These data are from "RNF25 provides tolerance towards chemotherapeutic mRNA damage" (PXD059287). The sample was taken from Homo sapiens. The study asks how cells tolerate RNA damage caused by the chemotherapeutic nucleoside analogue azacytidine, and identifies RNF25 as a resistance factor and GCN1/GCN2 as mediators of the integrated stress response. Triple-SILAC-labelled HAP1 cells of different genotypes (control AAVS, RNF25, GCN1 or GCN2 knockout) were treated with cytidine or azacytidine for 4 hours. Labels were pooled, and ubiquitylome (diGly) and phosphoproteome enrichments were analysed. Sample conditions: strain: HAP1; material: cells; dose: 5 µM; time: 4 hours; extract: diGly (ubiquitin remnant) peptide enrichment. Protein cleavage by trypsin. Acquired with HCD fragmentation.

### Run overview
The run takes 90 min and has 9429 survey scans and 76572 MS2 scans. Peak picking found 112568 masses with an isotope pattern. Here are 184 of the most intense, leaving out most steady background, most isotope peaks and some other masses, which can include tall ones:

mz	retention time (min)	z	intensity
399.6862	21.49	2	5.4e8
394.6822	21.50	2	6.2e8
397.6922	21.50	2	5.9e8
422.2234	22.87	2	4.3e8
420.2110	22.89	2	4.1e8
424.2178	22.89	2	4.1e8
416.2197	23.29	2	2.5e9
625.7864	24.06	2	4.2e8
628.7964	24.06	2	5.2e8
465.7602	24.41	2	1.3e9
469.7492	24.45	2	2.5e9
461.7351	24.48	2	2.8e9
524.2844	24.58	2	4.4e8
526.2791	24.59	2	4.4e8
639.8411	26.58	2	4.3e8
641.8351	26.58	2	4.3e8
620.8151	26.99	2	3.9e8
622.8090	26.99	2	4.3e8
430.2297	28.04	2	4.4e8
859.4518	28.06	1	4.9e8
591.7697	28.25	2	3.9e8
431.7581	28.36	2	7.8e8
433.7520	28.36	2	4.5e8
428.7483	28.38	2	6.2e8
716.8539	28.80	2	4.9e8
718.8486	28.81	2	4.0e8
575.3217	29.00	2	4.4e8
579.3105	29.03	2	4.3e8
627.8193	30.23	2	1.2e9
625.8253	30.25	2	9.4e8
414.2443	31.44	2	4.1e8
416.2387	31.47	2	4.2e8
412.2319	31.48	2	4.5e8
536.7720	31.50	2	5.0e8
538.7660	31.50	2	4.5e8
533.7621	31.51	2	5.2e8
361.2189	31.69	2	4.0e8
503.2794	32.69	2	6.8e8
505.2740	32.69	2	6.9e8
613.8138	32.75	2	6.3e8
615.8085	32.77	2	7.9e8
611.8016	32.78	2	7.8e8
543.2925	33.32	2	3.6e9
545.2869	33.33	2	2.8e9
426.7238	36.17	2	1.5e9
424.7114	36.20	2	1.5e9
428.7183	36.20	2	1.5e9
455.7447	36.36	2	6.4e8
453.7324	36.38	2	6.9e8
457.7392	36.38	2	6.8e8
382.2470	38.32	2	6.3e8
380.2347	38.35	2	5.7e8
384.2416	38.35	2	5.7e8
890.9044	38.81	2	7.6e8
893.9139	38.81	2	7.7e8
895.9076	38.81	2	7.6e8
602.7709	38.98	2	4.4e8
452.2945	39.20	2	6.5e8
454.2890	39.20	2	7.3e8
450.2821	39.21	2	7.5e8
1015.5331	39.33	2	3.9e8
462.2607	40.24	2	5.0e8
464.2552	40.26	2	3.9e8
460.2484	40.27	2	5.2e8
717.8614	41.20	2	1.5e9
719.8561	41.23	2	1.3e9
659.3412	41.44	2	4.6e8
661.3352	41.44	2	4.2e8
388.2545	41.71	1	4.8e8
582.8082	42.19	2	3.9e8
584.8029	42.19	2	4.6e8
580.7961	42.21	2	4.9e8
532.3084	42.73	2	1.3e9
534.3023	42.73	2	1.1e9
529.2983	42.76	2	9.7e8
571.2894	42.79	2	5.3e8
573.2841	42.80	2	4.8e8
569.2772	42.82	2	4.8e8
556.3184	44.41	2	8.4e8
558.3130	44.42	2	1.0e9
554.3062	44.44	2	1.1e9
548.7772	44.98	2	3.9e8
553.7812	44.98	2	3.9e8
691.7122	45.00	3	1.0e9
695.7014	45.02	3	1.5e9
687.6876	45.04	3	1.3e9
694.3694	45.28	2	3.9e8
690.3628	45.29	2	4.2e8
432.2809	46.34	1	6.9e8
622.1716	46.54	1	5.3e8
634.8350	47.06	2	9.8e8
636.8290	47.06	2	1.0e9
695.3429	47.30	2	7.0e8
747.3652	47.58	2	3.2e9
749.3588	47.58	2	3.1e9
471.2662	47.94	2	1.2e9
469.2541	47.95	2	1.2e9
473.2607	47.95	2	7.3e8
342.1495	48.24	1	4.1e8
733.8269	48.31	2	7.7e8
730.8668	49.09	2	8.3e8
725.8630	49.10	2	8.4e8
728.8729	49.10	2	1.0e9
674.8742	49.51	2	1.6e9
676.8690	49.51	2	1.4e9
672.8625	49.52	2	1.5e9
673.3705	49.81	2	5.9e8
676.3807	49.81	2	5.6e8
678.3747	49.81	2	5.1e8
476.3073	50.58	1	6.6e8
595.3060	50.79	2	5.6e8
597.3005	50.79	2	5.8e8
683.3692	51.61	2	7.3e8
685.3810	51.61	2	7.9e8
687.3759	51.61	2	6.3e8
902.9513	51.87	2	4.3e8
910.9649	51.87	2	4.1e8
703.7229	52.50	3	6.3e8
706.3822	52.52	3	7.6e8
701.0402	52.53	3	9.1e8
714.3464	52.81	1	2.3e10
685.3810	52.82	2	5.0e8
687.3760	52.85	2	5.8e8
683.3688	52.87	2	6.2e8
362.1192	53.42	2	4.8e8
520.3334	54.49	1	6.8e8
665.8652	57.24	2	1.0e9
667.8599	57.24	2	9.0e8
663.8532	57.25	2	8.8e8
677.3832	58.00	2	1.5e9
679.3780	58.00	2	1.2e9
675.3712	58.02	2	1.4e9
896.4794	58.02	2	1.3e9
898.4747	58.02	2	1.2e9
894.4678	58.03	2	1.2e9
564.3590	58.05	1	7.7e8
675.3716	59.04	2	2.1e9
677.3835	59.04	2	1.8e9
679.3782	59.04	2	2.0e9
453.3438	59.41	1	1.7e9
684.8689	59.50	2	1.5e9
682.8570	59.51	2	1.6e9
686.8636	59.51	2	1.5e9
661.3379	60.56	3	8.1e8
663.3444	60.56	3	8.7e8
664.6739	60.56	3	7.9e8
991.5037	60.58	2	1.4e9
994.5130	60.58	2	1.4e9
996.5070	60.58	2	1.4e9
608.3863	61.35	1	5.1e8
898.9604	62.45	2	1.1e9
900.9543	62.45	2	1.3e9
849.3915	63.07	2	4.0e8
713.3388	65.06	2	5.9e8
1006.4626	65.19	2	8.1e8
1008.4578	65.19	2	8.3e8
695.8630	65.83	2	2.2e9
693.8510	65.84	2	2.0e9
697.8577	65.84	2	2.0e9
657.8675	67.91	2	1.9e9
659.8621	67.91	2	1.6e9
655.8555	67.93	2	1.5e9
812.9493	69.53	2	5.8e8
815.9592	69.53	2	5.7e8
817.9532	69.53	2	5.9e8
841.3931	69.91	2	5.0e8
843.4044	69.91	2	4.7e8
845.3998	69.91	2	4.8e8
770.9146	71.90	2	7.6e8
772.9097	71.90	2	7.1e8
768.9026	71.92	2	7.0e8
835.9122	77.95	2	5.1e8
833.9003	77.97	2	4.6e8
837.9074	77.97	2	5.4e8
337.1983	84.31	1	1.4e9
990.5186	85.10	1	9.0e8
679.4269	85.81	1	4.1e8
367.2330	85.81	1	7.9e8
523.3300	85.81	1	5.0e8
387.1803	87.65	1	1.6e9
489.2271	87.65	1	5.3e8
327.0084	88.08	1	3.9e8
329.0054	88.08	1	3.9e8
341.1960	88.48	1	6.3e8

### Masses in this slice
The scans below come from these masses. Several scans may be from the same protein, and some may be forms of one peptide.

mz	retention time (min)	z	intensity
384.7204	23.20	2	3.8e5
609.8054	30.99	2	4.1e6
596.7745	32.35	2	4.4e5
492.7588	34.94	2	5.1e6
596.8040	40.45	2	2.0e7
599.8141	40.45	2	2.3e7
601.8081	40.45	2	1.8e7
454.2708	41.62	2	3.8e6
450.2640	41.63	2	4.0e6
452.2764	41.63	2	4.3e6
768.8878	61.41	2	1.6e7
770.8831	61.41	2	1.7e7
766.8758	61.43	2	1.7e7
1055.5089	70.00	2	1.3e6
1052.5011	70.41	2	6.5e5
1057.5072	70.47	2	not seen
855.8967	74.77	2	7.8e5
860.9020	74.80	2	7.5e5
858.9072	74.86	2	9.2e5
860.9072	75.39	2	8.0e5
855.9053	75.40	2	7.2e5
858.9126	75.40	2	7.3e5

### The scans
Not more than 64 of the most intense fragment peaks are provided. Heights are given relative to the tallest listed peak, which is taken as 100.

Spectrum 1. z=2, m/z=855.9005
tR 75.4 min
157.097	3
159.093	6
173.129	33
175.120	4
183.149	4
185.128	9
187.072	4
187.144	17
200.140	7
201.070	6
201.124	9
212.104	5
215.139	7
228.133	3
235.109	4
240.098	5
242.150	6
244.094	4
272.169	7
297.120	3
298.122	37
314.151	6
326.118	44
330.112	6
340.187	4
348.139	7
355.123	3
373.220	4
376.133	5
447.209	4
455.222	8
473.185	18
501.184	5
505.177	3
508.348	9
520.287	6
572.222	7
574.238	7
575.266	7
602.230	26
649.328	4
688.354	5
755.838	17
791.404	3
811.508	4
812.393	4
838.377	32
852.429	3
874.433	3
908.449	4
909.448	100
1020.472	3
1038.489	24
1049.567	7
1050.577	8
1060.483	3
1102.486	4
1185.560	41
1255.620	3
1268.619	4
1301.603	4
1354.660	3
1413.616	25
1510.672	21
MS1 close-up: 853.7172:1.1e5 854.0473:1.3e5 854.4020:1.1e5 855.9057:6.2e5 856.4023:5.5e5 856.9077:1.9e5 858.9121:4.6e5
Sequence: SLPC[+125.0477]FEPYEFTPR [fairly high, 90%]
Protein: DNA-directed RNA polymerase I subunit RPA1 (POLR1A, O95602)
Ion assignments: a2 (173.129) | y1 (175.120) | b2 (201.124) | y2 (272.169) | internal-PC[+125.0477]-28 (298.122) | internal-PC[+125.0477] (326.118) | internal-C[+125.0477]F-28 (348.139) | y3 (373.220) | internal-C[+125.0477]F (376.133) | y7^2+ (455.222) | internal-PC[+125.0477]F (473.185) | internal-C[+125.0477]FE (505.177) | y4 (520.287) | internal-PC[+125.0477]FE (602.230) | y5 (649.328) | y11^2+ (755.838) | y6 (812.393) | y7 (909.448) | y8-18 (1020.472) | y8 (1038.489) | y9 (1185.560) | y10 (1413.616) | y11 (1510.672)

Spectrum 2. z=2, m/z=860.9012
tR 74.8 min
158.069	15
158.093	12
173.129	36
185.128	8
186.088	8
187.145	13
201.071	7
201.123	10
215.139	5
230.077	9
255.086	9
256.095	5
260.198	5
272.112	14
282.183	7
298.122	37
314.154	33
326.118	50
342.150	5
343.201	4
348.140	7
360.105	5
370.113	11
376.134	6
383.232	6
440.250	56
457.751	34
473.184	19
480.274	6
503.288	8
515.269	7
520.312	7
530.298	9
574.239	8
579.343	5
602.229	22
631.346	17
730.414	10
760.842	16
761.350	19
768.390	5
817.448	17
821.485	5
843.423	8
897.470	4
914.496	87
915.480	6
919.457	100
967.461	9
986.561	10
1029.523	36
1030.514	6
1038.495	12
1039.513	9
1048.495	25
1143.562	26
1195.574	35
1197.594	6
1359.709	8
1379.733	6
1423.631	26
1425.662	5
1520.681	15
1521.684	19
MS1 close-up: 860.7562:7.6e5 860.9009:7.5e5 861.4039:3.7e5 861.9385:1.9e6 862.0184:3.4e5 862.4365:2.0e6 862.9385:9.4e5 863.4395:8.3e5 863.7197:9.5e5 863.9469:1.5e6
Compared with scan 1, this peptide measures about 10.00 Da heavier. The peaks in common include that scan's b2. Moved by the same mass: that scan's y1 to 185.128, y3 to 383.232, y4 to 530.298, y7 to 919.457, y8 to 1048.495.
Sequence: SLPC[+125.0477]FEPYEFTPR[+10.0083] [fairly high, 90%]
Protein: DNA-directed RNA polymerase I subunit RPA1 (POLR1A, O95602)
Ion assignments: a2 (173.129) | y1 (185.128) | b2 (201.123) | y2 (282.183) | y3 (383.232) | internal-PC[+125.0477]F (473.184) | y4 (530.298) | internal-PC[+125.0477]FE (602.229) | y11^2+ (760.842) | y11^2+ isotope (761.350) | y7 (919.457) | y8 (1048.495) | y9 (1195.574) | y10 (1423.631) | y11 (1520.681) | y11 isotope (1521.684)

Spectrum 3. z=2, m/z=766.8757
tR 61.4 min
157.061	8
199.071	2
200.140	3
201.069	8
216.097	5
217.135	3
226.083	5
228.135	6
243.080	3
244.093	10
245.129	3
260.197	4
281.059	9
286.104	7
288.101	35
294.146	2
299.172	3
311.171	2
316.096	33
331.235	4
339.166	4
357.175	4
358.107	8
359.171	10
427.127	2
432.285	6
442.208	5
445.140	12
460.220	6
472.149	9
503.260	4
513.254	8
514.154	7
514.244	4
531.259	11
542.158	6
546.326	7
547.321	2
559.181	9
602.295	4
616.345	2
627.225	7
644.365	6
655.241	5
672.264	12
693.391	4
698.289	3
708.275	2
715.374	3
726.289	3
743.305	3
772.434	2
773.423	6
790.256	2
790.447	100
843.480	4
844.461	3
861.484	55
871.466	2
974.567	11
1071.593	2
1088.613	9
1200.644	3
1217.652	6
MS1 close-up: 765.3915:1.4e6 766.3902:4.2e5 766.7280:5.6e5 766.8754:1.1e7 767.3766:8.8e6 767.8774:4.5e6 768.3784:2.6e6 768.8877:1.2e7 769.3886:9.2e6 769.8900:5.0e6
Sequence: SC[+125.0477]ENLAPFNTALK [fairly high, 90%]
Protein: Aminoacyl tRNA synthase complex-interacting multifunctional protein 2 (AIMP2, Q13155)
Ion assignments: internal-NL-28 (200.140) | internal-NT (216.097) | internal-PF-28 (217.135) | internal-EN-18 (226.083) | internal-NL (228.135) | internal-EN (244.093) | internal-PF (245.129) | y2 (260.197) | a2 (288.101) | internal-NLA (299.172) | b2 (316.096) | y3 (331.235) | internal-ENL-18 (339.166) | internal-ENL (357.175) | internal-C[+125.0477]E (358.107) | internal-PFN (359.171) | b3-18 (427.127) | y4 (432.285) | b3 (445.140) | internal-PFNT (460.220) | internal-C[+125.0477]EN (472.149) | internal-PFNTA (531.259) | b4-17 (542.158) | y5 (546.326) | b4 (559.181) | b5-17 (655.241) | b5 (672.264) | y6 (693.391) | b6 (743.305) | y7-18 (772.434) | y7-17 (773.423) | y7 (790.447) | y8-18 (843.480) | y8-17 (844.461) | y8 (861.484) | y9 (974.567) | y10-17 (1071.593) | y10 (1088.613) | y11 (1217.652)

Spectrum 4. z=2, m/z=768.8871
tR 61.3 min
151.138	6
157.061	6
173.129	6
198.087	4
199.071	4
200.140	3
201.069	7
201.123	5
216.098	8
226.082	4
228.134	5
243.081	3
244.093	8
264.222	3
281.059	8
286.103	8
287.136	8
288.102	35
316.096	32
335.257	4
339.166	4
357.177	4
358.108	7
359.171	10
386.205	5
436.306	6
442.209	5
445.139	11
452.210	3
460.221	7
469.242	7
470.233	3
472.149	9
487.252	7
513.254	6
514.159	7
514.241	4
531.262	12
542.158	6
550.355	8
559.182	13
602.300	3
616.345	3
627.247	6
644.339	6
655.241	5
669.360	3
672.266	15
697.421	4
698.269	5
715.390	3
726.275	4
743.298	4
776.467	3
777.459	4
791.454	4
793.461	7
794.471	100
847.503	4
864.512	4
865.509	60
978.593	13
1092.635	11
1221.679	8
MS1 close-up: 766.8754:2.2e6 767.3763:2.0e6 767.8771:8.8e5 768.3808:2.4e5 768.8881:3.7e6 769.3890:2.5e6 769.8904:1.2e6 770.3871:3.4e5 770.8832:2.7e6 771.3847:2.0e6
Against scan 3, this peptide measures about 4.02 Da heavier. Recurring here: scan 3's b2, b3, b4, b5 and b6. Moved by the same mass: that scan's y2 to 264.222, y3 to 335.257, y4 to 436.306, y5 to 550.355, y6 to 697.421.
Sequence: SC[+125.0477]ENLAPFNTALK[+4.0251] [fairly high, 90%]
Protein: Aminoacyl tRNA synthase complex-interacting multifunctional protein 2 (AIMP2, Q13155)
Ion assignments: y1 (151.138) | internal-NT-18 (198.087) | internal-NL-28 (200.140) | internal-NT (216.098) | internal-EN-18 (226.082) | internal-NL (228.134) | internal-EN (244.093) | y2 (264.222) | internal-NTA (287.136) | a2 (288.102) | b2 (316.096) | y3 (335.257) | internal-ENL-18 (339.166) | internal-ENL (357.177) | internal-C[+125.0477]E (358.108) | internal-PFN (359.171) | y4 (436.306) | b3 (445.139) | internal-PFNT (460.221) | internal-C[+125.0477]EN (472.149) | b4-17 (542.158) | y5 (550.355) | b4 (559.182) | internal-PFNTAL (644.339) | b5-17 (655.241) | b5 (672.266) | y6 (697.421) | b6-17 (726.275) | b6 (743.298) | y7-18 (776.467) | y7 (794.471) | y8-18 (847.503) | y8 (865.509) | y9 (978.593) | y10 (1092.635) | y11 (1221.679)

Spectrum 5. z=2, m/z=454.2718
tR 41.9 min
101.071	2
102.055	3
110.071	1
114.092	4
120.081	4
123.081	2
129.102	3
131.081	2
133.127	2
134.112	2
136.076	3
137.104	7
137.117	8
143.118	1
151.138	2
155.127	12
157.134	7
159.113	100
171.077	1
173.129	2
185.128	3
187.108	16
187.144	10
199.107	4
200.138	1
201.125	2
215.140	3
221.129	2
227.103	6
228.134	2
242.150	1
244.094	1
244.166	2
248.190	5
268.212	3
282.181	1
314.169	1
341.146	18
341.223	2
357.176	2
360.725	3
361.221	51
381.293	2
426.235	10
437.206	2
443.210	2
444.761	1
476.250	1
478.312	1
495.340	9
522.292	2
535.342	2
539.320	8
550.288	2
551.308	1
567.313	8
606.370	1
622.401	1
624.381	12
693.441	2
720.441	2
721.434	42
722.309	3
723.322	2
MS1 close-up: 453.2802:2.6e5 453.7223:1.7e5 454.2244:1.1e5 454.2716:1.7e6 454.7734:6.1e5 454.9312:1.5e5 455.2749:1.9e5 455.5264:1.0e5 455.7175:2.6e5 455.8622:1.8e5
Sequence: SVPENLLK[+8.0142] [high, 99%]
Protein: Aminoacyl tRNA synthase complex-interacting multifunctional protein 2 (AIMP2, Q13155)
Ion assignments: imm(E) (102.055) | y1-18 (137.117) | y1 (155.127) | a2 (159.113) | b2 (187.108) | internal-PE-28 (199.107) | internal-NL-28 (200.138) | internal-PE (227.103) | internal-NL (228.134) | internal-EN (244.094) | y2 (268.212) | internal-PEN (341.146) | internal-ENL (357.176) | y6^2+ (361.221) | y3 (381.293) | y4-17 (478.312) | y4 (495.340) | internal-PENLL (567.313) | y5-18 (606.370) | y5 (624.381) | y6 (721.434)

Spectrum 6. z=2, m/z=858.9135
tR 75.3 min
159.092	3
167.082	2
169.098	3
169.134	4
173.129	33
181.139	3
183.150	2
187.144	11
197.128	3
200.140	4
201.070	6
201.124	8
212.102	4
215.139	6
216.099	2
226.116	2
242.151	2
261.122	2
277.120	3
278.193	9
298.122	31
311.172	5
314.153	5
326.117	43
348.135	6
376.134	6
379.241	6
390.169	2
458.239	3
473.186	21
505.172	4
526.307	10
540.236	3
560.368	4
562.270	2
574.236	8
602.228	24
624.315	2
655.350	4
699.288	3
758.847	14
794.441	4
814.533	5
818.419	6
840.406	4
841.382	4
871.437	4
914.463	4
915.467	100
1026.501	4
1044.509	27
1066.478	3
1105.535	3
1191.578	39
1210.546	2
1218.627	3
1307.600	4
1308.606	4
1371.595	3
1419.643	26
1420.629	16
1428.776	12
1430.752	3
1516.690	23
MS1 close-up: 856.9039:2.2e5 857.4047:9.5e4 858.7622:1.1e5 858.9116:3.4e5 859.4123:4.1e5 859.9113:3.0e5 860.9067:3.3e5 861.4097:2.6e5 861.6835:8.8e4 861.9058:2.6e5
Relative to scan 1, the neutral mass is about 6.03 Da heavier. The peaks in common include that scan's b2. Shifted by that mass: that scan's y2 to 278.193, y3 to 379.241, y4 to 526.307, y5 to 655.350, y6 to 818.419.
Sequence: SLPC[+125.0477]FEPYEFTPR[+6.0201] [fairly high, 90%]
Protein: DNA-directed RNA polymerase I subunit RPA1 (POLR1A, O95602)
Ion assignments: a2 (173.129) | y1 (181.139) | b2 (201.124) | internal-PY (261.122) | internal-FE (277.120) | y2 (278.193) | internal-PC[+125.0477]-28 (298.122) | internal-PC[+125.0477] (326.117) | internal-C[+125.0477]F-28 (348.135) | internal-C[+125.0477]F (376.134) | y3 (379.241) | internal-EPY (390.169) | y7^2+ (458.239) | internal-PC[+125.0477]F (473.186) | internal-C[+125.0477]FE (505.172) | y4 (526.307) | internal-PC[+125.0477]FE (602.228) | y5 (655.350) | y11^2+ (758.847) | y6 (818.419) | y7 (915.467) | y8-18 (1026.501) | y8 (1044.509) | y9 (1191.578) | y10 (1419.643) | y11 (1516.690)

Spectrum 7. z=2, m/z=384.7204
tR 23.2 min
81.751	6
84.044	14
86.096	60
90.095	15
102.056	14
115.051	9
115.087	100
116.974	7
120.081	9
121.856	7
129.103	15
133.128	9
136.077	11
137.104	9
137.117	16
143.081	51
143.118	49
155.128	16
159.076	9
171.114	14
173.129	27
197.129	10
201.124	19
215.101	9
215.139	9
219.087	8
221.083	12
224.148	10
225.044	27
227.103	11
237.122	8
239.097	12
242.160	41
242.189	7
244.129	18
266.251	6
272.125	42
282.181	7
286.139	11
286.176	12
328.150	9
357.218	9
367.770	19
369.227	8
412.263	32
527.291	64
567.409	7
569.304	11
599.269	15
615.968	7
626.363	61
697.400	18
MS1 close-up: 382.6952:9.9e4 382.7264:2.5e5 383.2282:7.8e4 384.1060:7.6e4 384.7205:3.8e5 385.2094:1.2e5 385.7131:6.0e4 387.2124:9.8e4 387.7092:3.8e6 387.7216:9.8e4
Sequence: AAVDGLSK[+8.0142] [high, 99%]
Protein: Aminoacyl tRNA synthase complex-interacting multifunctional protein 2 (AIMP2, Q13155)
Ion assignments: imm(L/I) (86.096) | a2 (115.087) | y1-18 (137.117) | b2 (143.081) | internal-AV-28 (143.118) | y1 (155.128) | internal-AV (171.114) | internal-LS-28 (173.129) | internal-LS (201.124) | y2-18 (224.148) | y2 (242.160) | internal-VDG (272.125) | internal-AVD (286.139) | y4 (412.263) | y6 (626.363) | y7 (697.400)

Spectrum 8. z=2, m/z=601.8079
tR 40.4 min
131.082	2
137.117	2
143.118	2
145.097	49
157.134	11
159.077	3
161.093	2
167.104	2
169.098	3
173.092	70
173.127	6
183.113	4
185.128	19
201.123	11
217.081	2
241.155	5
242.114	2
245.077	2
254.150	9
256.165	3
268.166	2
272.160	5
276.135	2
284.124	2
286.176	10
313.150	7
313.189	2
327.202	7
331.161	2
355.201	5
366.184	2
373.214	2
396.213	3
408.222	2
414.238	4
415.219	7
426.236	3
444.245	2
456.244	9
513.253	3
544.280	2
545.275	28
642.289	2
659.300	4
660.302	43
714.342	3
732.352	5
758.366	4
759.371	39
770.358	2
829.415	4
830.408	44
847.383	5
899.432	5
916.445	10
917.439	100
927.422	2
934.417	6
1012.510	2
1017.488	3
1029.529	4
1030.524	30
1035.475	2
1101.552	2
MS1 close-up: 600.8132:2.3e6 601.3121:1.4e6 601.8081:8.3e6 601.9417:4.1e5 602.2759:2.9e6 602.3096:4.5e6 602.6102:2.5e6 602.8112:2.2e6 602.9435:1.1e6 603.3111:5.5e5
Sequence: TALSAVDMTQR[+10.0083] [high, 99%]
Protein: DNA-directed RNA polymerase I subunit RPA1 (POLR1A, O95602)
Ion assignments: internal-SA-28 (131.082) | a2 (145.097) | internal-SA (159.077) | b2 (173.092) | internal-LS-28 (173.127) | internal-LS-18 (183.113) | y1 (185.128) | internal-LS (201.123) | internal-ALS-18 (254.150) | b3-18 (268.166) | internal-ALS (272.160) | b3 (286.176) | y2 (313.189) | b4-18 (355.201) | y3 (414.238) | b5-18 (426.236) | b5 (444.245) | y4 (545.275) | y5-18 (642.289) | y5 (660.302) | y6 (759.371) | y7 (830.408) | y8-18 (899.432) | y8 (917.439) | y9-18 (1012.510) | y9 (1030.524) | y10 (1101.552)

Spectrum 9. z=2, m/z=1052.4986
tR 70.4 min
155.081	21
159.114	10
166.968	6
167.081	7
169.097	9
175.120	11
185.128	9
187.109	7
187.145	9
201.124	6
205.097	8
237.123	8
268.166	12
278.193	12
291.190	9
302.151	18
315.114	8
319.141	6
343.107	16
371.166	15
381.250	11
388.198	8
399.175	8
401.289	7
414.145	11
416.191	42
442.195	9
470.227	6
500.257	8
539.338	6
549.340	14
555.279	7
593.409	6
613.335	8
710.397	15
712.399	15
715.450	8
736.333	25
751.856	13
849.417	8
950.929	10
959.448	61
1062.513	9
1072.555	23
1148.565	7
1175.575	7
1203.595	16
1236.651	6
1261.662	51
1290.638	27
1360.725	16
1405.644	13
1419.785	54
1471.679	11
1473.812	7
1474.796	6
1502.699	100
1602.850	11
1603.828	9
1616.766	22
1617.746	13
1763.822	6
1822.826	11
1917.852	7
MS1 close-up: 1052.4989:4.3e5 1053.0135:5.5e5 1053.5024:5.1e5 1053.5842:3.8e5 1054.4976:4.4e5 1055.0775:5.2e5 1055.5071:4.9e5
Sequence: SVPGFNPDSMC[+125.0477]ESQVIIR [fairly high, 90%]
Protein: DNA-directed RNA polymerase I subunit RPA1 (POLR1A, O95602)
Ion assignments: a2 (159.114) | b2-18 (169.097) | y1 (175.120) | b2 (187.109) | internal-PGF (302.151) | internal-GFN (319.141) | y3 (401.289) | y6 (715.450) | y12^2+ (751.856) | y16-17^2+ (950.929) | y16^2+ (959.448) | y8 (1072.555) | y9 (1203.595) | y10 (1290.638) | y11 (1405.644) | y12 (1502.699) | y13 (1616.766) | y14 (1763.822)

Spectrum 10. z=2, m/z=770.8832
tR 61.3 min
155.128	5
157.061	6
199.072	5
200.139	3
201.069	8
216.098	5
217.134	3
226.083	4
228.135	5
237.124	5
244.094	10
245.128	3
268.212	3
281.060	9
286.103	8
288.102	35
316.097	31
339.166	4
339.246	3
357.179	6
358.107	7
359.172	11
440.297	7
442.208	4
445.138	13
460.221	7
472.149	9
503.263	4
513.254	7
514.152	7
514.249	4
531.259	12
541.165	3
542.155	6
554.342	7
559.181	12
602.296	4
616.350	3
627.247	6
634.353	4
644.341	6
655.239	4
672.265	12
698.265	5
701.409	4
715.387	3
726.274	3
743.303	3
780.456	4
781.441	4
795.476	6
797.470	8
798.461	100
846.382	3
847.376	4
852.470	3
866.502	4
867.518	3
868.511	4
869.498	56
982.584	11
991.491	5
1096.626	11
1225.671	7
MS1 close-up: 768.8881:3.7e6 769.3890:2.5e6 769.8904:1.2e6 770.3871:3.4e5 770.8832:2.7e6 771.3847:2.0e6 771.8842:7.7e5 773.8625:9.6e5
Relative to scan 3, this peptide measures about 8.01 Da heavier. Recurring here: that scan's b2, b3, b4, b5 and b6. Shifted by that mass: scan 3's y2 to 268.212, y3 to 339.246, y4 to 440.297, y5 to 554.342, y6 to 701.409.
Sequence: SC[+125.0477]ENLAPFNTALK[+8.0142] [fairly high, 90%]
Protein: Aminoacyl tRNA synthase complex-interacting multifunctional protein 2 (AIMP2, Q13155)
Ion assignments: y1 (155.128) | internal-NL-28 (200.139) | internal-NT (216.098) | internal-PF-28 (217.134) | internal-EN-18 (226.083) | internal-NL (228.135) | internal-EN (244.094) | internal-PF (245.128) | y2 (268.212) | a2 (288.102) | b2 (316.097) | internal-ENL-18 (339.166) | y3 (339.246) | internal-ENL (357.179) | internal-C[+125.0477]E (358.107) | internal-PFN (359.172) | y4 (440.297) | b3 (445.138) | internal-PFNT (460.221) | internal-C[+125.0477]EN (472.149) | internal-PFNTA (531.259) | b4-18 (541.165) | b4-17 (542.155) | y5 (554.342) | b4 (559.181) | internal-PFNTAL (644.341) | b5-17 (655.239) | b5 (672.265) | y6 (701.409) | b6-17 (726.274) | b6 (743.303) | y7-18 (780.456) | y7-17 (781.441) | y7 (798.461) | y8-17 (852.470) | y8 (869.498) | y9 (982.584) | y10 (1096.626) | y11 (1225.671)

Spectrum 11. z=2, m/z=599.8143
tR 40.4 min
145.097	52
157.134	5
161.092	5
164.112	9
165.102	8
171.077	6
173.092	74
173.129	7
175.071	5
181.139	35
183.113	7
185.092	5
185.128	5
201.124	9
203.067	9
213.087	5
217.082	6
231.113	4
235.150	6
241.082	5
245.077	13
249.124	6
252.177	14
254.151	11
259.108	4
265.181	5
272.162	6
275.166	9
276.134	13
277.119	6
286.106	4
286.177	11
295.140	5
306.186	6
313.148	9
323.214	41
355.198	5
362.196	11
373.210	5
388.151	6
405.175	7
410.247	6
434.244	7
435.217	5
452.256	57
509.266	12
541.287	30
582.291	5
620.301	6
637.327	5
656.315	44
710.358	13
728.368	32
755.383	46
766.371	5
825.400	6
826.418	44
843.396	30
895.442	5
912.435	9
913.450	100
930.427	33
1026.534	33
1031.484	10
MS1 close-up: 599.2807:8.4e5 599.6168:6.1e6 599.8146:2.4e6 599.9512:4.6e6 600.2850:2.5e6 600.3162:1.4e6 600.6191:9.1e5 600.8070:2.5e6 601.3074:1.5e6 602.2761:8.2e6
Against scan 8, the neutral mass is about 3.99 Da lighter. Recurring here: that scan's b2 and b3. Moved by the same mass: that scan's y1 to 181.139, y3 to 410.247, y4 to 541.287, y5 to 656.315, y6 to 755.383.
Sequence: TALSAVDMTQR[+6.0201] [high, 99%]
Protein: DNA-directed RNA polymerase I subunit RPA1 (POLR1A, O95602)
Ion assignments: a2 (145.097) | internal-AL-28 (157.134) | y1-17 (164.112) | b2 (173.092) | internal-LS-28 (173.129) | y1 (181.139) | internal-LS-18 (183.113) | internal-AL (185.128) | internal-LS (201.124) | internal-ALS-18 (254.151) | internal-ALS (272.162) | b3 (286.177) | b4-18 (355.198) | b4 (373.210) | y3 (410.247) | y4 (541.287) | y5 (656.315) | y6 (755.383) | y7 (826.418) | y8-18 (895.442) | y8 (913.450) | y9 (1026.534)

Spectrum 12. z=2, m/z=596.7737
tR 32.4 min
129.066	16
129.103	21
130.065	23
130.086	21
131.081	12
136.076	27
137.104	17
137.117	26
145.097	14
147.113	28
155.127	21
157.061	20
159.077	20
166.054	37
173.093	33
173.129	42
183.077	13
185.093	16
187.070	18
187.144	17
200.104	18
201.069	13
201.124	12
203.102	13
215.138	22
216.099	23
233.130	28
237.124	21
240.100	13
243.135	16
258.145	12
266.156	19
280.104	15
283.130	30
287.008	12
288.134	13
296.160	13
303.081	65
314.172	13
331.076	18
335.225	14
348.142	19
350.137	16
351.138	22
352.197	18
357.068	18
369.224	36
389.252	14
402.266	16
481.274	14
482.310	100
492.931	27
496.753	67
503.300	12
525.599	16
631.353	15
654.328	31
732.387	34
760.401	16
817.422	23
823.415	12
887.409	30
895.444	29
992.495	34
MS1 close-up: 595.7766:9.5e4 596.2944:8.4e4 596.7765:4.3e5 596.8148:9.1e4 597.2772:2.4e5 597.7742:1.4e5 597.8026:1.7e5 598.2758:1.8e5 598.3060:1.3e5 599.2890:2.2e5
Sequence: C[+125.0477]FGEQNK[+114.0429]K [fairly high, 90%]
Protein: Aminoacyl tRNA synthase complex-interacting multifunctional protein 2 (AIMP2, Q13155)
Ion assignments: y1-18 (129.103) | y1-17 (130.086) | y1 (147.113) | a1 (201.069) | a2 (348.142) | y2 (389.252) | y3 (503.300) | y4 (631.353) | y5 (760.401) | y6 (817.422)

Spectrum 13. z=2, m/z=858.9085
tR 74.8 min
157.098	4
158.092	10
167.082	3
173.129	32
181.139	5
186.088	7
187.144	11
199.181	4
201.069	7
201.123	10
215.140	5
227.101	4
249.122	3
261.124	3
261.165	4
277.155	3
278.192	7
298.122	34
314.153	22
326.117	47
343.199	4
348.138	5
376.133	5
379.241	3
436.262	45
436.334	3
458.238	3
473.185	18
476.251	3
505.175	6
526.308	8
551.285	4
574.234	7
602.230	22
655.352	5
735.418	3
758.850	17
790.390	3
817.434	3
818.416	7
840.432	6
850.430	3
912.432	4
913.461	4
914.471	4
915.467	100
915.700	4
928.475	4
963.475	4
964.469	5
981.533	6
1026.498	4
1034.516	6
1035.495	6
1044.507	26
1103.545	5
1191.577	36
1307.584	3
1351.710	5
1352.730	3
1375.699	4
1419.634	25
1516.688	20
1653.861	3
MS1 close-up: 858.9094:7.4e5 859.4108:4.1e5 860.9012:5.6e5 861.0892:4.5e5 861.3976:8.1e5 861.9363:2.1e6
Same precursor as scan 6. The peaks in common include scan 6's y6, y7, y7^2+, y8, y9, y10, y11 and y11^2+.
Sequence: SLPC[+125.0477]FEPYEFTPR[+6.0201] [fairly high, 90%]
Protein: DNA-directed RNA polymerase I subunit RPA1 (POLR1A, O95602)
Ion assignments: a2 (173.129) | y1 (181.139) | b2 (201.123) | internal-EP (227.101) | internal-FT (249.122) | internal-PY (261.124) | y2-17 (261.165) | y2 (278.192) | internal-PC[+125.0477]-28 (298.122) | internal-PC[+125.0477] (326.117) | internal-C[+125.0477]F-28 (348.138) | internal-C[+125.0477]F (376.133) | y3 (379.241) | y7^2+ (458.238) | internal-PC[+125.0477]F (473.185) | internal-C[+125.0477]FE (505.175) | y4 (526.308) | internal-PC[+125.0477]FE (602.230) | y5 (655.352) | y11^2+ (758.850) | y6 (818.416) | y7 (915.467) | y8-18 (1026.498) | y8 (1044.507) | y9 (1191.577) | y10 (1419.634) | y11 (1516.688)

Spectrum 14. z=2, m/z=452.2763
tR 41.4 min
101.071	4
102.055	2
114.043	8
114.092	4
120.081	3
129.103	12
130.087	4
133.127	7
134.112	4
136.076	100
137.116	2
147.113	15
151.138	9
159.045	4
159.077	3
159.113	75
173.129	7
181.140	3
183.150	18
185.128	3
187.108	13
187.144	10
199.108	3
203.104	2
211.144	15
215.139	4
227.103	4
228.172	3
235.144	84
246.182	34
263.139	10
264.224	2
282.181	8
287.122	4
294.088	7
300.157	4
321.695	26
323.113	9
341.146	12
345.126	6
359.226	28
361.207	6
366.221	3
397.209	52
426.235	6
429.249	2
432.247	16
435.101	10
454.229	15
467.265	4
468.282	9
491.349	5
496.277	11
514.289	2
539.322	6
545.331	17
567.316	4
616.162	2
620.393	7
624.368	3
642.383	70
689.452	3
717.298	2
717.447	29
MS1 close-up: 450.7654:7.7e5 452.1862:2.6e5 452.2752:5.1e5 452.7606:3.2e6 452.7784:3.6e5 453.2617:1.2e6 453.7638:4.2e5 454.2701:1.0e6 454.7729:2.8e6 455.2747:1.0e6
Compared with scan 5, the neutral mass is about 3.99 Da lighter. Recurring here: scan 5's b2. Shifted by that mass: that scan's y1 to 151.138, y2 to 264.224, y4 to 491.349, y5 to 620.393, y6 to 717.447.
Sequence: SVPENLLK[+4.0251] [high, 98%]
Protein: Aminoacyl tRNA synthase complex-interacting multifunctional protein 2 (AIMP2, Q13155)
Ion assignments: imm(E) (102.055) | y1-18 (133.127) | y1-17 (134.112) | y1 (151.138) | a2 (159.113) | b2 (187.108) | y4^2+ (246.182) | y2 (264.224) | internal-PEN (341.146) | y6^2+ (359.226) | internal-PENL (454.229) | y4 (491.349) | internal-PENLL (567.316) | y5 (620.393) | y6 (717.447)

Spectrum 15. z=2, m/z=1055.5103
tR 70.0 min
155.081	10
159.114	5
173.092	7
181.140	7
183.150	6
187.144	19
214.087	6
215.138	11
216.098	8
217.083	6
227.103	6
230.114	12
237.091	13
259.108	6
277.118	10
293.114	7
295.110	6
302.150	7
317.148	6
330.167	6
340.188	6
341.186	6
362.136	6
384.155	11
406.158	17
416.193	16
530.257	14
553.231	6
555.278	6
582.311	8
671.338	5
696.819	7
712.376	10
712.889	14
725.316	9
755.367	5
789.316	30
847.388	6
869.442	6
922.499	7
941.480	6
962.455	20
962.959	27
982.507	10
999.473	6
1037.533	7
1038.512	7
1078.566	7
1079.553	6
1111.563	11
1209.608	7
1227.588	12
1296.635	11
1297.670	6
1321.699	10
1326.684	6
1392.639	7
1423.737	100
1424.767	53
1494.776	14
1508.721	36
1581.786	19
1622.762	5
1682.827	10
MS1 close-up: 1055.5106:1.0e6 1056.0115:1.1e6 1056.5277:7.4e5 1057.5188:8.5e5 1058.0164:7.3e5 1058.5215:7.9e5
Relative to scan 9, this peptide measures about 6.02 Da heavier. Shifted by that mass: scan 9's y1 to 181.140, y8 to 1078.566, y9 to 1209.608, y10 to 1296.635, y12 to 1508.721.
Sequence: SVPGFNPDSMC[+125.0477]ESQVIIR[+6.0201] [fairly high, 90%]
Protein: DNA-directed RNA polymerase I subunit RPA1 (POLR1A, O95602)
Ion assignments: a2 (159.114) | y1 (181.140) | b4 (341.186) | y16^2+ (962.455) | y16^2+ isotope (962.959) | y8 (1078.566) | y9 (1209.608) | y10 (1296.635) | y12 (1508.721) | y13 (1622.762)

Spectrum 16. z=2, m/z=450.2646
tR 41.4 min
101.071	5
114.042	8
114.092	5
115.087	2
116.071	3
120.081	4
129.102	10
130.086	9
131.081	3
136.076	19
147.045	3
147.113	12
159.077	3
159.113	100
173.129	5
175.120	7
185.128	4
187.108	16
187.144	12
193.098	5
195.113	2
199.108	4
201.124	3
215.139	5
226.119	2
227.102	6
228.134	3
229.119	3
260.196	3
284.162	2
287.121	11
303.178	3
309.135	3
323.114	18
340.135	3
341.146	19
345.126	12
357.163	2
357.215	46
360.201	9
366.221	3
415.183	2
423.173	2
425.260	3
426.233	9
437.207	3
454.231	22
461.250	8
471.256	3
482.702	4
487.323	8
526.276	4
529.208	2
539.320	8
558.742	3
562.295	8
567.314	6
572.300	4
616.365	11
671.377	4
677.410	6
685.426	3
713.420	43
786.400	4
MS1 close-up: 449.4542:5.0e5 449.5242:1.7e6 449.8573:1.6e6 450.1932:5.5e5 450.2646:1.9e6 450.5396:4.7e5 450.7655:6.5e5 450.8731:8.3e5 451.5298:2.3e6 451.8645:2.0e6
Against scan 14, this peptide measures about 4.02 Da lighter. The peaks in common include that scan's b2. Moved by the same mass: that scan's y1 to 147.113, y2 to 260.196, y4 to 487.323, y5 to 616.365, y6 to 713.420.
Sequence: SVPENLLK [fairly high, 95%]
Protein: Aminoacyl tRNA synthase complex-interacting multifunctional protein 2 (AIMP2, Q13155)
Ion assignments: y1-18 (129.102) | y1-17 (130.086) | y1 (147.113) | a2 (159.113) | b2 (187.108) | internal-PE-28 (199.108) | internal-PE (227.102) | internal-NL (228.134) | y2 (260.196) | b3 (284.162) | internal-PEN (341.146) | y6^2+ (357.215) | internal-PENL (454.231) | y4 (487.323) | internal-PENLL (567.314) | y5 (616.365) | y6 (713.420)

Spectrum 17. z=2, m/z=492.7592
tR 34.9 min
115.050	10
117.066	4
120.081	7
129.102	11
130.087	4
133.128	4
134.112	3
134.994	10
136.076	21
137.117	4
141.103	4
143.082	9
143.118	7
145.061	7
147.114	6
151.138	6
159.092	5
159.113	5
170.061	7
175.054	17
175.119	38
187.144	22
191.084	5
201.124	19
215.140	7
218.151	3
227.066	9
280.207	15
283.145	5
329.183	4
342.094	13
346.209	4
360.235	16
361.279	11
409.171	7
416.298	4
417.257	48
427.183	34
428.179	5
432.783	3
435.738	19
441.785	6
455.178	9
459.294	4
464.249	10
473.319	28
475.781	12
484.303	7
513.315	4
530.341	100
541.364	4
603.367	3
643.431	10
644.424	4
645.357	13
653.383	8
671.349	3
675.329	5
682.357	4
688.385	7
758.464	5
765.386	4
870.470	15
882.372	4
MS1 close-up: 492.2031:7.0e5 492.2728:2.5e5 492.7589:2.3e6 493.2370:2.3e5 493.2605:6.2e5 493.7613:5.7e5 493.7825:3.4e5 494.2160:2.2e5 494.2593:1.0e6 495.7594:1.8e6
Sequence: [-17.0265]-QDDILK[+114.0429]R [high, 99%]
Protein: Aminoacyl tRNA synthase complex-interacting multifunctional protein 2 (AIMP2, Q13155)
Ion assignments: y1 (175.119) | b2 (227.066) | b3 (342.094) | y2 (417.257) | a4 (427.183) | b4 (455.178) | y3-17 (513.315) | y3 (530.341) | y4 (643.431)

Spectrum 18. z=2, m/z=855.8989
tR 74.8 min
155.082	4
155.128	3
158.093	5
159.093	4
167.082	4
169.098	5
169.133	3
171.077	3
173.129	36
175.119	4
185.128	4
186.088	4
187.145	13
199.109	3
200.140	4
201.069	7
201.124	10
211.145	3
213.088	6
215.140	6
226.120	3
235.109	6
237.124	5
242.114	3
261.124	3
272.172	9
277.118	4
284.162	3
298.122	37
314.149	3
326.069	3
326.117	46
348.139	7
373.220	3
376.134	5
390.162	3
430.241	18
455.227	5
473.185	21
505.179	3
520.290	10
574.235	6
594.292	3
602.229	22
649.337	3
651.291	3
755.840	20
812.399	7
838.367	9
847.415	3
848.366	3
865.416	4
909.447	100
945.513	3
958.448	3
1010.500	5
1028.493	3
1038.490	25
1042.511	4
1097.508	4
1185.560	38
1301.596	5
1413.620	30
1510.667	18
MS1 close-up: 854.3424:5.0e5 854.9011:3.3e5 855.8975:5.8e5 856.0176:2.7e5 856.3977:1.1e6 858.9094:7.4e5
Same precursor as scan 1. Shared peaks include that scan's y6, y7, y7^2+, y8, y9, y10, y11 and y11^2+.
Sequence: SLPC[+125.0477]FEPYEFTPR [fairly high, 90%]
Protein: DNA-directed RNA polymerase I subunit RPA1 (POLR1A, O95602)
Ion assignments: y1-17 (158.093) | a2 (173.129) | y1 (175.119) | internal-TP (199.109) | b2 (201.124) | internal-LP (211.145) | internal-PY (261.124) | y2 (272.172) | internal-FE (277.118) | internal-PC[+125.0477]-28 (298.122) | internal-PC[+125.0477] (326.117) | internal-C[+125.0477]F-28 (348.139) | y3 (373.220) | internal-C[+125.0477]F (376.134) | y7^2+ (455.227) | internal-PC[+125.0477]F (473.185) | internal-C[+125.0477]FE (505.179) | y4 (520.290) | internal-PC[+125.0477]FE (602.229) | y5 (649.337) | y11^2+ (755.840) | y6 (812.399) | y7 (909.447) | y8 (1038.490) | y9 (1185.560) | y10 (1413.620) | y11 (1510.667)

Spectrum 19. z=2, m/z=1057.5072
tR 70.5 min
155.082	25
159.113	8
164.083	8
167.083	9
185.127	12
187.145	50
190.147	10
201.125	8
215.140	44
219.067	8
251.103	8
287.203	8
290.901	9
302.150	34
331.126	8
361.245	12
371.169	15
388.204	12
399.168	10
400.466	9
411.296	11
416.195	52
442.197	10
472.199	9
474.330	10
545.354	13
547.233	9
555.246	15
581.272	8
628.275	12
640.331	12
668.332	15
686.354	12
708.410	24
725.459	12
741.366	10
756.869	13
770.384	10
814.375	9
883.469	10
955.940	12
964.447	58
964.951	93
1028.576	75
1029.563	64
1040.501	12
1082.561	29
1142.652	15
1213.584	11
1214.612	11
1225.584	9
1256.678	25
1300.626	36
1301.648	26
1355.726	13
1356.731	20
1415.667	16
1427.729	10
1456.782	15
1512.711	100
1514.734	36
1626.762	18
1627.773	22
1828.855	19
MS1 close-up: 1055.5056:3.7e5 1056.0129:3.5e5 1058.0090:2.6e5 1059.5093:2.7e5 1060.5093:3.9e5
Compared with scan 9, the neutral mass is about 10.02 Da heavier. Shifted by that mass: scan 9's y3 to 411.296, y6 to 725.459, y8 to 1082.561, y10 to 1300.626, y11 to 1415.667.
Sequence: SVPGFNPDSMC[+125.0477]ESQVIIR[+10.0083] [fairly high, 90%]
Protein: DNA-directed RNA polymerase I subunit RPA1 (POLR1A, O95602)
Ion assignments: a2 (159.113) | y1 (185.127) | internal-PGF (302.150) | y3 (411.296) | internal-PGFN (416.195) | internal-PGFNPD (628.275) | y6 (725.459) | y12^2+ (756.869) | b8 (814.375) | y16-17^2+ (955.940) | y16^2+ (964.447) | y16^2+ isotope (964.951) | y8 (1082.561) | y9 (1213.584) | y10 (1300.626) | y11 (1415.667) | y12 (1512.711) | y13 (1626.762) | y13 isotope (1627.773)

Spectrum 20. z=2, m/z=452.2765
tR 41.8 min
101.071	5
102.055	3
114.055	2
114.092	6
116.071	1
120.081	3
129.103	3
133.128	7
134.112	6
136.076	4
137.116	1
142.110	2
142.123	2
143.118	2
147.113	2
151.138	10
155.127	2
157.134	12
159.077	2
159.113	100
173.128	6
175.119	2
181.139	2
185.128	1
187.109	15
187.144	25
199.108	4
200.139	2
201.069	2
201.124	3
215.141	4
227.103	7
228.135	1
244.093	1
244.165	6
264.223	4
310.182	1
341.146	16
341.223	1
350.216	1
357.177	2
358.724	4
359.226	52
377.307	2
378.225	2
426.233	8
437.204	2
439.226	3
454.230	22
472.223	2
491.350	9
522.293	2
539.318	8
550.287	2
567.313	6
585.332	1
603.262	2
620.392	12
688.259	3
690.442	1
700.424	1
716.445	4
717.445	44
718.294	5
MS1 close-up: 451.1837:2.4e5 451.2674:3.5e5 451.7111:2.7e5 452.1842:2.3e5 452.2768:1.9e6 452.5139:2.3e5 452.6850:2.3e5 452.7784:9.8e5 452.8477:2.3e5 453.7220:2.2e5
The same precursor as scan 14 and at about the same time. Recurring here: scan 14's b2, y1, y2, y4, y5, y6 and y6^2+.
Sequence: SVPENLLK[+4.0251] [high, 99%]
Protein: Aminoacyl tRNA synthase complex-interacting multifunctional protein 2 (AIMP2, Q13155)
Ion assignments: imm(E) (102.055) | y1-18 (133.128) | y1-17 (134.112) | y1 (151.138) | a2 (159.113) | b2 (187.109) | internal-PE-28 (199.108) | internal-NL-28 (200.139) | internal-PE (227.103) | internal-NL (228.135) | internal-EN (244.093) | y2 (264.223) | internal-PEN (341.146) | internal-ENL (357.177) | y6^2+ (359.226) | y3 (377.307) | internal-PENL (454.230) | y4 (491.350) | internal-PENLL (567.313) | y5 (620.392) | y6-17 (700.424) | y6 (717.445)

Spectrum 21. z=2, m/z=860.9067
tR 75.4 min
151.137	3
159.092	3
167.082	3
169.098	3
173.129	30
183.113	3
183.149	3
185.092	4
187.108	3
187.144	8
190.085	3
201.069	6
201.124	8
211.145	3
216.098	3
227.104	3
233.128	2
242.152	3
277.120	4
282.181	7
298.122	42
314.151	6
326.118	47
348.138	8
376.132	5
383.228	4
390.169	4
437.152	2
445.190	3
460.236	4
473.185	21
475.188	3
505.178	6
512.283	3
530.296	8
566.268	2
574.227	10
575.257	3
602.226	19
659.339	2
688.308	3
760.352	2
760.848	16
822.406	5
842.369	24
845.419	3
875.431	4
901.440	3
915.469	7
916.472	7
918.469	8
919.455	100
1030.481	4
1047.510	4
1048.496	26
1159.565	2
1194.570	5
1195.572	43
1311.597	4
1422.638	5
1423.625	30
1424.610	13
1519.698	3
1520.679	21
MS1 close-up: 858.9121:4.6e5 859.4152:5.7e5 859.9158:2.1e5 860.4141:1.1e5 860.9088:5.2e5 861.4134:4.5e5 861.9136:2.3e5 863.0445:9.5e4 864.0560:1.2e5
Same precursor as scan 2. Shared peaks include scan 2's y3, y4, y7, y8, y9, y10, y11 and y11^2+.
Sequence: SLPC[+125.0477]FEPYEFTPR[+10.0083] [fairly high, 90%]
Protein: DNA-directed RNA polymerase I subunit RPA1 (POLR1A, O95602)
Ion assignments: a2 (173.129) | b2-18 (183.113) | internal-LP-28 (183.149) | b2 (201.124) | internal-LP (211.145) | internal-EP (227.104) | internal-FE (277.120) | y2 (282.181) | internal-PC[+125.0477]-28 (298.122) | internal-PC[+125.0477] (326.118) | internal-C[+125.0477]F-28 (348.138) | internal-C[+125.0477]F (376.132) | y3 (383.228) | internal-EPY (390.169) | y7^2+ (460.236) | internal-PC[+125.0477]F (473.185) | internal-C[+125.0477]FE (505.178) | y4-18 (512.283) | y4 (530.296) | internal-PC[+125.0477]FE (602.226) | y5 (659.339) | y11^2+ (760.848) | y6 (822.406) | y7-18 (901.440) | y7 (919.455) | y8-18 (1030.481) | y8 (1048.496) | y9 (1195.572) | y10 (1423.625) | y11 (1520.679)

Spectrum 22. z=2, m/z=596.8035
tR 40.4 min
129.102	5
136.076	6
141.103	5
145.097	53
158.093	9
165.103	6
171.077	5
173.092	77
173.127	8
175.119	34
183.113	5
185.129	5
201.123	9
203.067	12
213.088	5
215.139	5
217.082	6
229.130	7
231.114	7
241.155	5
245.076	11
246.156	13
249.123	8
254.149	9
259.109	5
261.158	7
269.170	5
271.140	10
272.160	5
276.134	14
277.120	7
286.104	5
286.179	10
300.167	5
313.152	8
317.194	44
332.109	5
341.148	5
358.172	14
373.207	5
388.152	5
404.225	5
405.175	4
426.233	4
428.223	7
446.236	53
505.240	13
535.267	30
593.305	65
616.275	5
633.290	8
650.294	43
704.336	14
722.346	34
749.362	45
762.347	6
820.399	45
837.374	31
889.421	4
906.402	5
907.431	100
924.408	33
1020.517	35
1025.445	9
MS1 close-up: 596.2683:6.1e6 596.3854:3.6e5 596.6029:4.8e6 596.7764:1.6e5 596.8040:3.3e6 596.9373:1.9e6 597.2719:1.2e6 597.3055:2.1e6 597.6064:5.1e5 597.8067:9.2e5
Compared with scan 11, the neutral mass is about 6.02 Da lighter. Recurring here: that scan's b2, b3 and b4. Shifted by that mass: scan 11's y1 to 175.119, y3 to 404.225, y4 to 535.267, y5 to 650.294, y6 to 749.362.
Sequence: TALSAVDMTQR [high, 99%]
Protein: DNA-directed RNA polymerase I subunit RPA1 (POLR1A, O95602)
Ion assignments: a2 (145.097) | y1-17 (158.093) | b2 (173.092) | internal-LS-28 (173.127) | y1 (175.119) | internal-LS-18 (183.113) | internal-AL (185.129) | internal-LS (201.123) | internal-ALS-18 (254.149) | internal-ALS (272.160) | b3 (286.179) | b4 (373.207) | y3 (404.225) | b5-18 (426.233) | y4 (535.267) | y5 (650.294) | y6 (749.362) | y7 (820.399) | y8-18 (889.421) | y8 (907.431) | y9 (1020.517)

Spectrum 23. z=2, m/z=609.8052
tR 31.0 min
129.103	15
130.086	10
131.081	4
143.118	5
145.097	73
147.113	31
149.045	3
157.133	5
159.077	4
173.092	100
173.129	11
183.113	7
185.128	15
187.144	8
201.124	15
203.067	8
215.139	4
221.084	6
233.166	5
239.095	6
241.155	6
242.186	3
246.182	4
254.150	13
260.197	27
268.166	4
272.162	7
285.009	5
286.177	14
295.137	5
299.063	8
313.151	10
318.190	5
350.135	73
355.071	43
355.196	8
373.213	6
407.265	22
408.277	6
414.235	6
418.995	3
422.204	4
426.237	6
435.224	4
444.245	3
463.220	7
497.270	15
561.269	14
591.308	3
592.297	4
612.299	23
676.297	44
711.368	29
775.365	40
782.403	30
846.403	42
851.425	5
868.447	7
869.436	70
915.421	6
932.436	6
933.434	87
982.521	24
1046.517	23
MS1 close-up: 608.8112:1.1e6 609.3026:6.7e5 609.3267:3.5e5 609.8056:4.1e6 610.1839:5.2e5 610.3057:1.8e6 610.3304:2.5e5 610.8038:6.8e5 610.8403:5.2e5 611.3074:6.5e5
Against scan 8, the neutral mass is about 15.99 Da heavier. The peaks in common include that scan's b2, b3, b5, y1 and y3. Moved by the same mass: scan 8's y4 to 561.269, y5 to 676.297, y6 to 775.365, y7 to 846.403, y8 to 933.434.
Sequence: TALSAVDM[+15.9949]TQR[+10.0083] [high, 99%]
Protein: DNA-directed RNA polymerase I subunit RPA1 (POLR1A, O95602)
Ion assignments: internal-SA-28 (131.081) | a2 (145.097) | internal-SA (159.077) | b2 (173.092) | internal-LS-28 (173.129) | internal-LS-18 (183.113) | y1 (185.128) | internal-LS (201.124) | internal-ALS-18 (254.150) | b3-18 (268.166) | internal-ALS (272.162) | b3 (286.177) | b4-18 (355.196) | b4 (373.213) | y3 (414.235) | b5-18 (426.237) | b5 (444.245) | y4-64 (497.270) | y4 (561.269) | y5-64 (612.299) | y5 (676.297) | y6-64 (711.368) | y6 (775.365) | y7-64 (782.403) | y7 (846.403) | y8-64 (869.436) | y8-18 (915.421) | y8 (933.434) | y9-64 (982.521) | y9 (1046.517)

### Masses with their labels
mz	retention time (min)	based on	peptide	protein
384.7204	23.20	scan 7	AAVDGLSK[+8.0142]	AIMP2
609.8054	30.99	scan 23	TALSAVDM[+15.9949]TQR[+10.0083]	POLR1A
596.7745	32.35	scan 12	C[+125.0477]FGEQNK[+114.0429]K	AIMP2
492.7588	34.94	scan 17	[-17.0265]-QDDILK[+114.0429]R	AIMP2
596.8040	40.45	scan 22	TALSAVDMTQR	POLR1A
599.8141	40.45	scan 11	TALSAVDMTQR[+6.0201]	POLR1A
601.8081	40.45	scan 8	TALSAVDMTQR[+10.0083]	POLR1A
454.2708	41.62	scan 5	SVPENLLK[+8.0142]	AIMP2
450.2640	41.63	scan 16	SVPENLLK	AIMP2
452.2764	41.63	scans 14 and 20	SVPENLLK[+4.0251]	AIMP2
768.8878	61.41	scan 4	SC[+125.0477]ENLAPFNTALK[+4.0251]	AIMP2
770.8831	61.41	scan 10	SC[+125.0477]ENLAPFNTALK[+8.0142]	AIMP2
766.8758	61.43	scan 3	SC[+125.0477]ENLAPFNTALK	AIMP2
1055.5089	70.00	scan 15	SVPGFNPDSMC[+125.0477]ESQVIIR[+6.0201]	POLR1A
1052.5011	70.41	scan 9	SVPGFNPDSMC[+125.0477]ESQVIIR	POLR1A
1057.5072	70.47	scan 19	SVPGFNPDSMC[+125.0477]ESQVIIR[+10.0083]	POLR1A
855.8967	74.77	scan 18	SLPC[+125.0477]FEPYEFTPR	POLR1A
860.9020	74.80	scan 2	SLPC[+125.0477]FEPYEFTPR[+10.0083]	POLR1A
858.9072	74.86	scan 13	SLPC[+125.0477]FEPYEFTPR[+6.0201]	POLR1A
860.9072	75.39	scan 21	SLPC[+125.0477]FEPYEFTPR[+10.0083]	POLR1A
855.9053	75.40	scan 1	SLPC[+125.0477]FEPYEFTPR	POLR1A
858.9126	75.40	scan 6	SLPC[+125.0477]FEPYEFTPR[+6.0201]	POLR1A

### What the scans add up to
- Scans 1, 2, 6, 8, 9, 11, 13, 15, 18, 19, 21, 22 and 23: 3 peptides of DNA-directed RNA polymerase I subunit RPA1 (POLR1A, O95602). These scans cover residues 505-515, 723-740 and 934-946 of its 1720 residues.
- Scans 3, 4, 5, 7, 10, 12, 14, 16, 17 and 20: 5 peptides of Aminoacyl tRNA synthase complex-interacting multifunctional protein 2 (AIMP2, Q13155). These scans cover residues 59-65, 71-78, 160-175 and 305-317 of its 320 residues.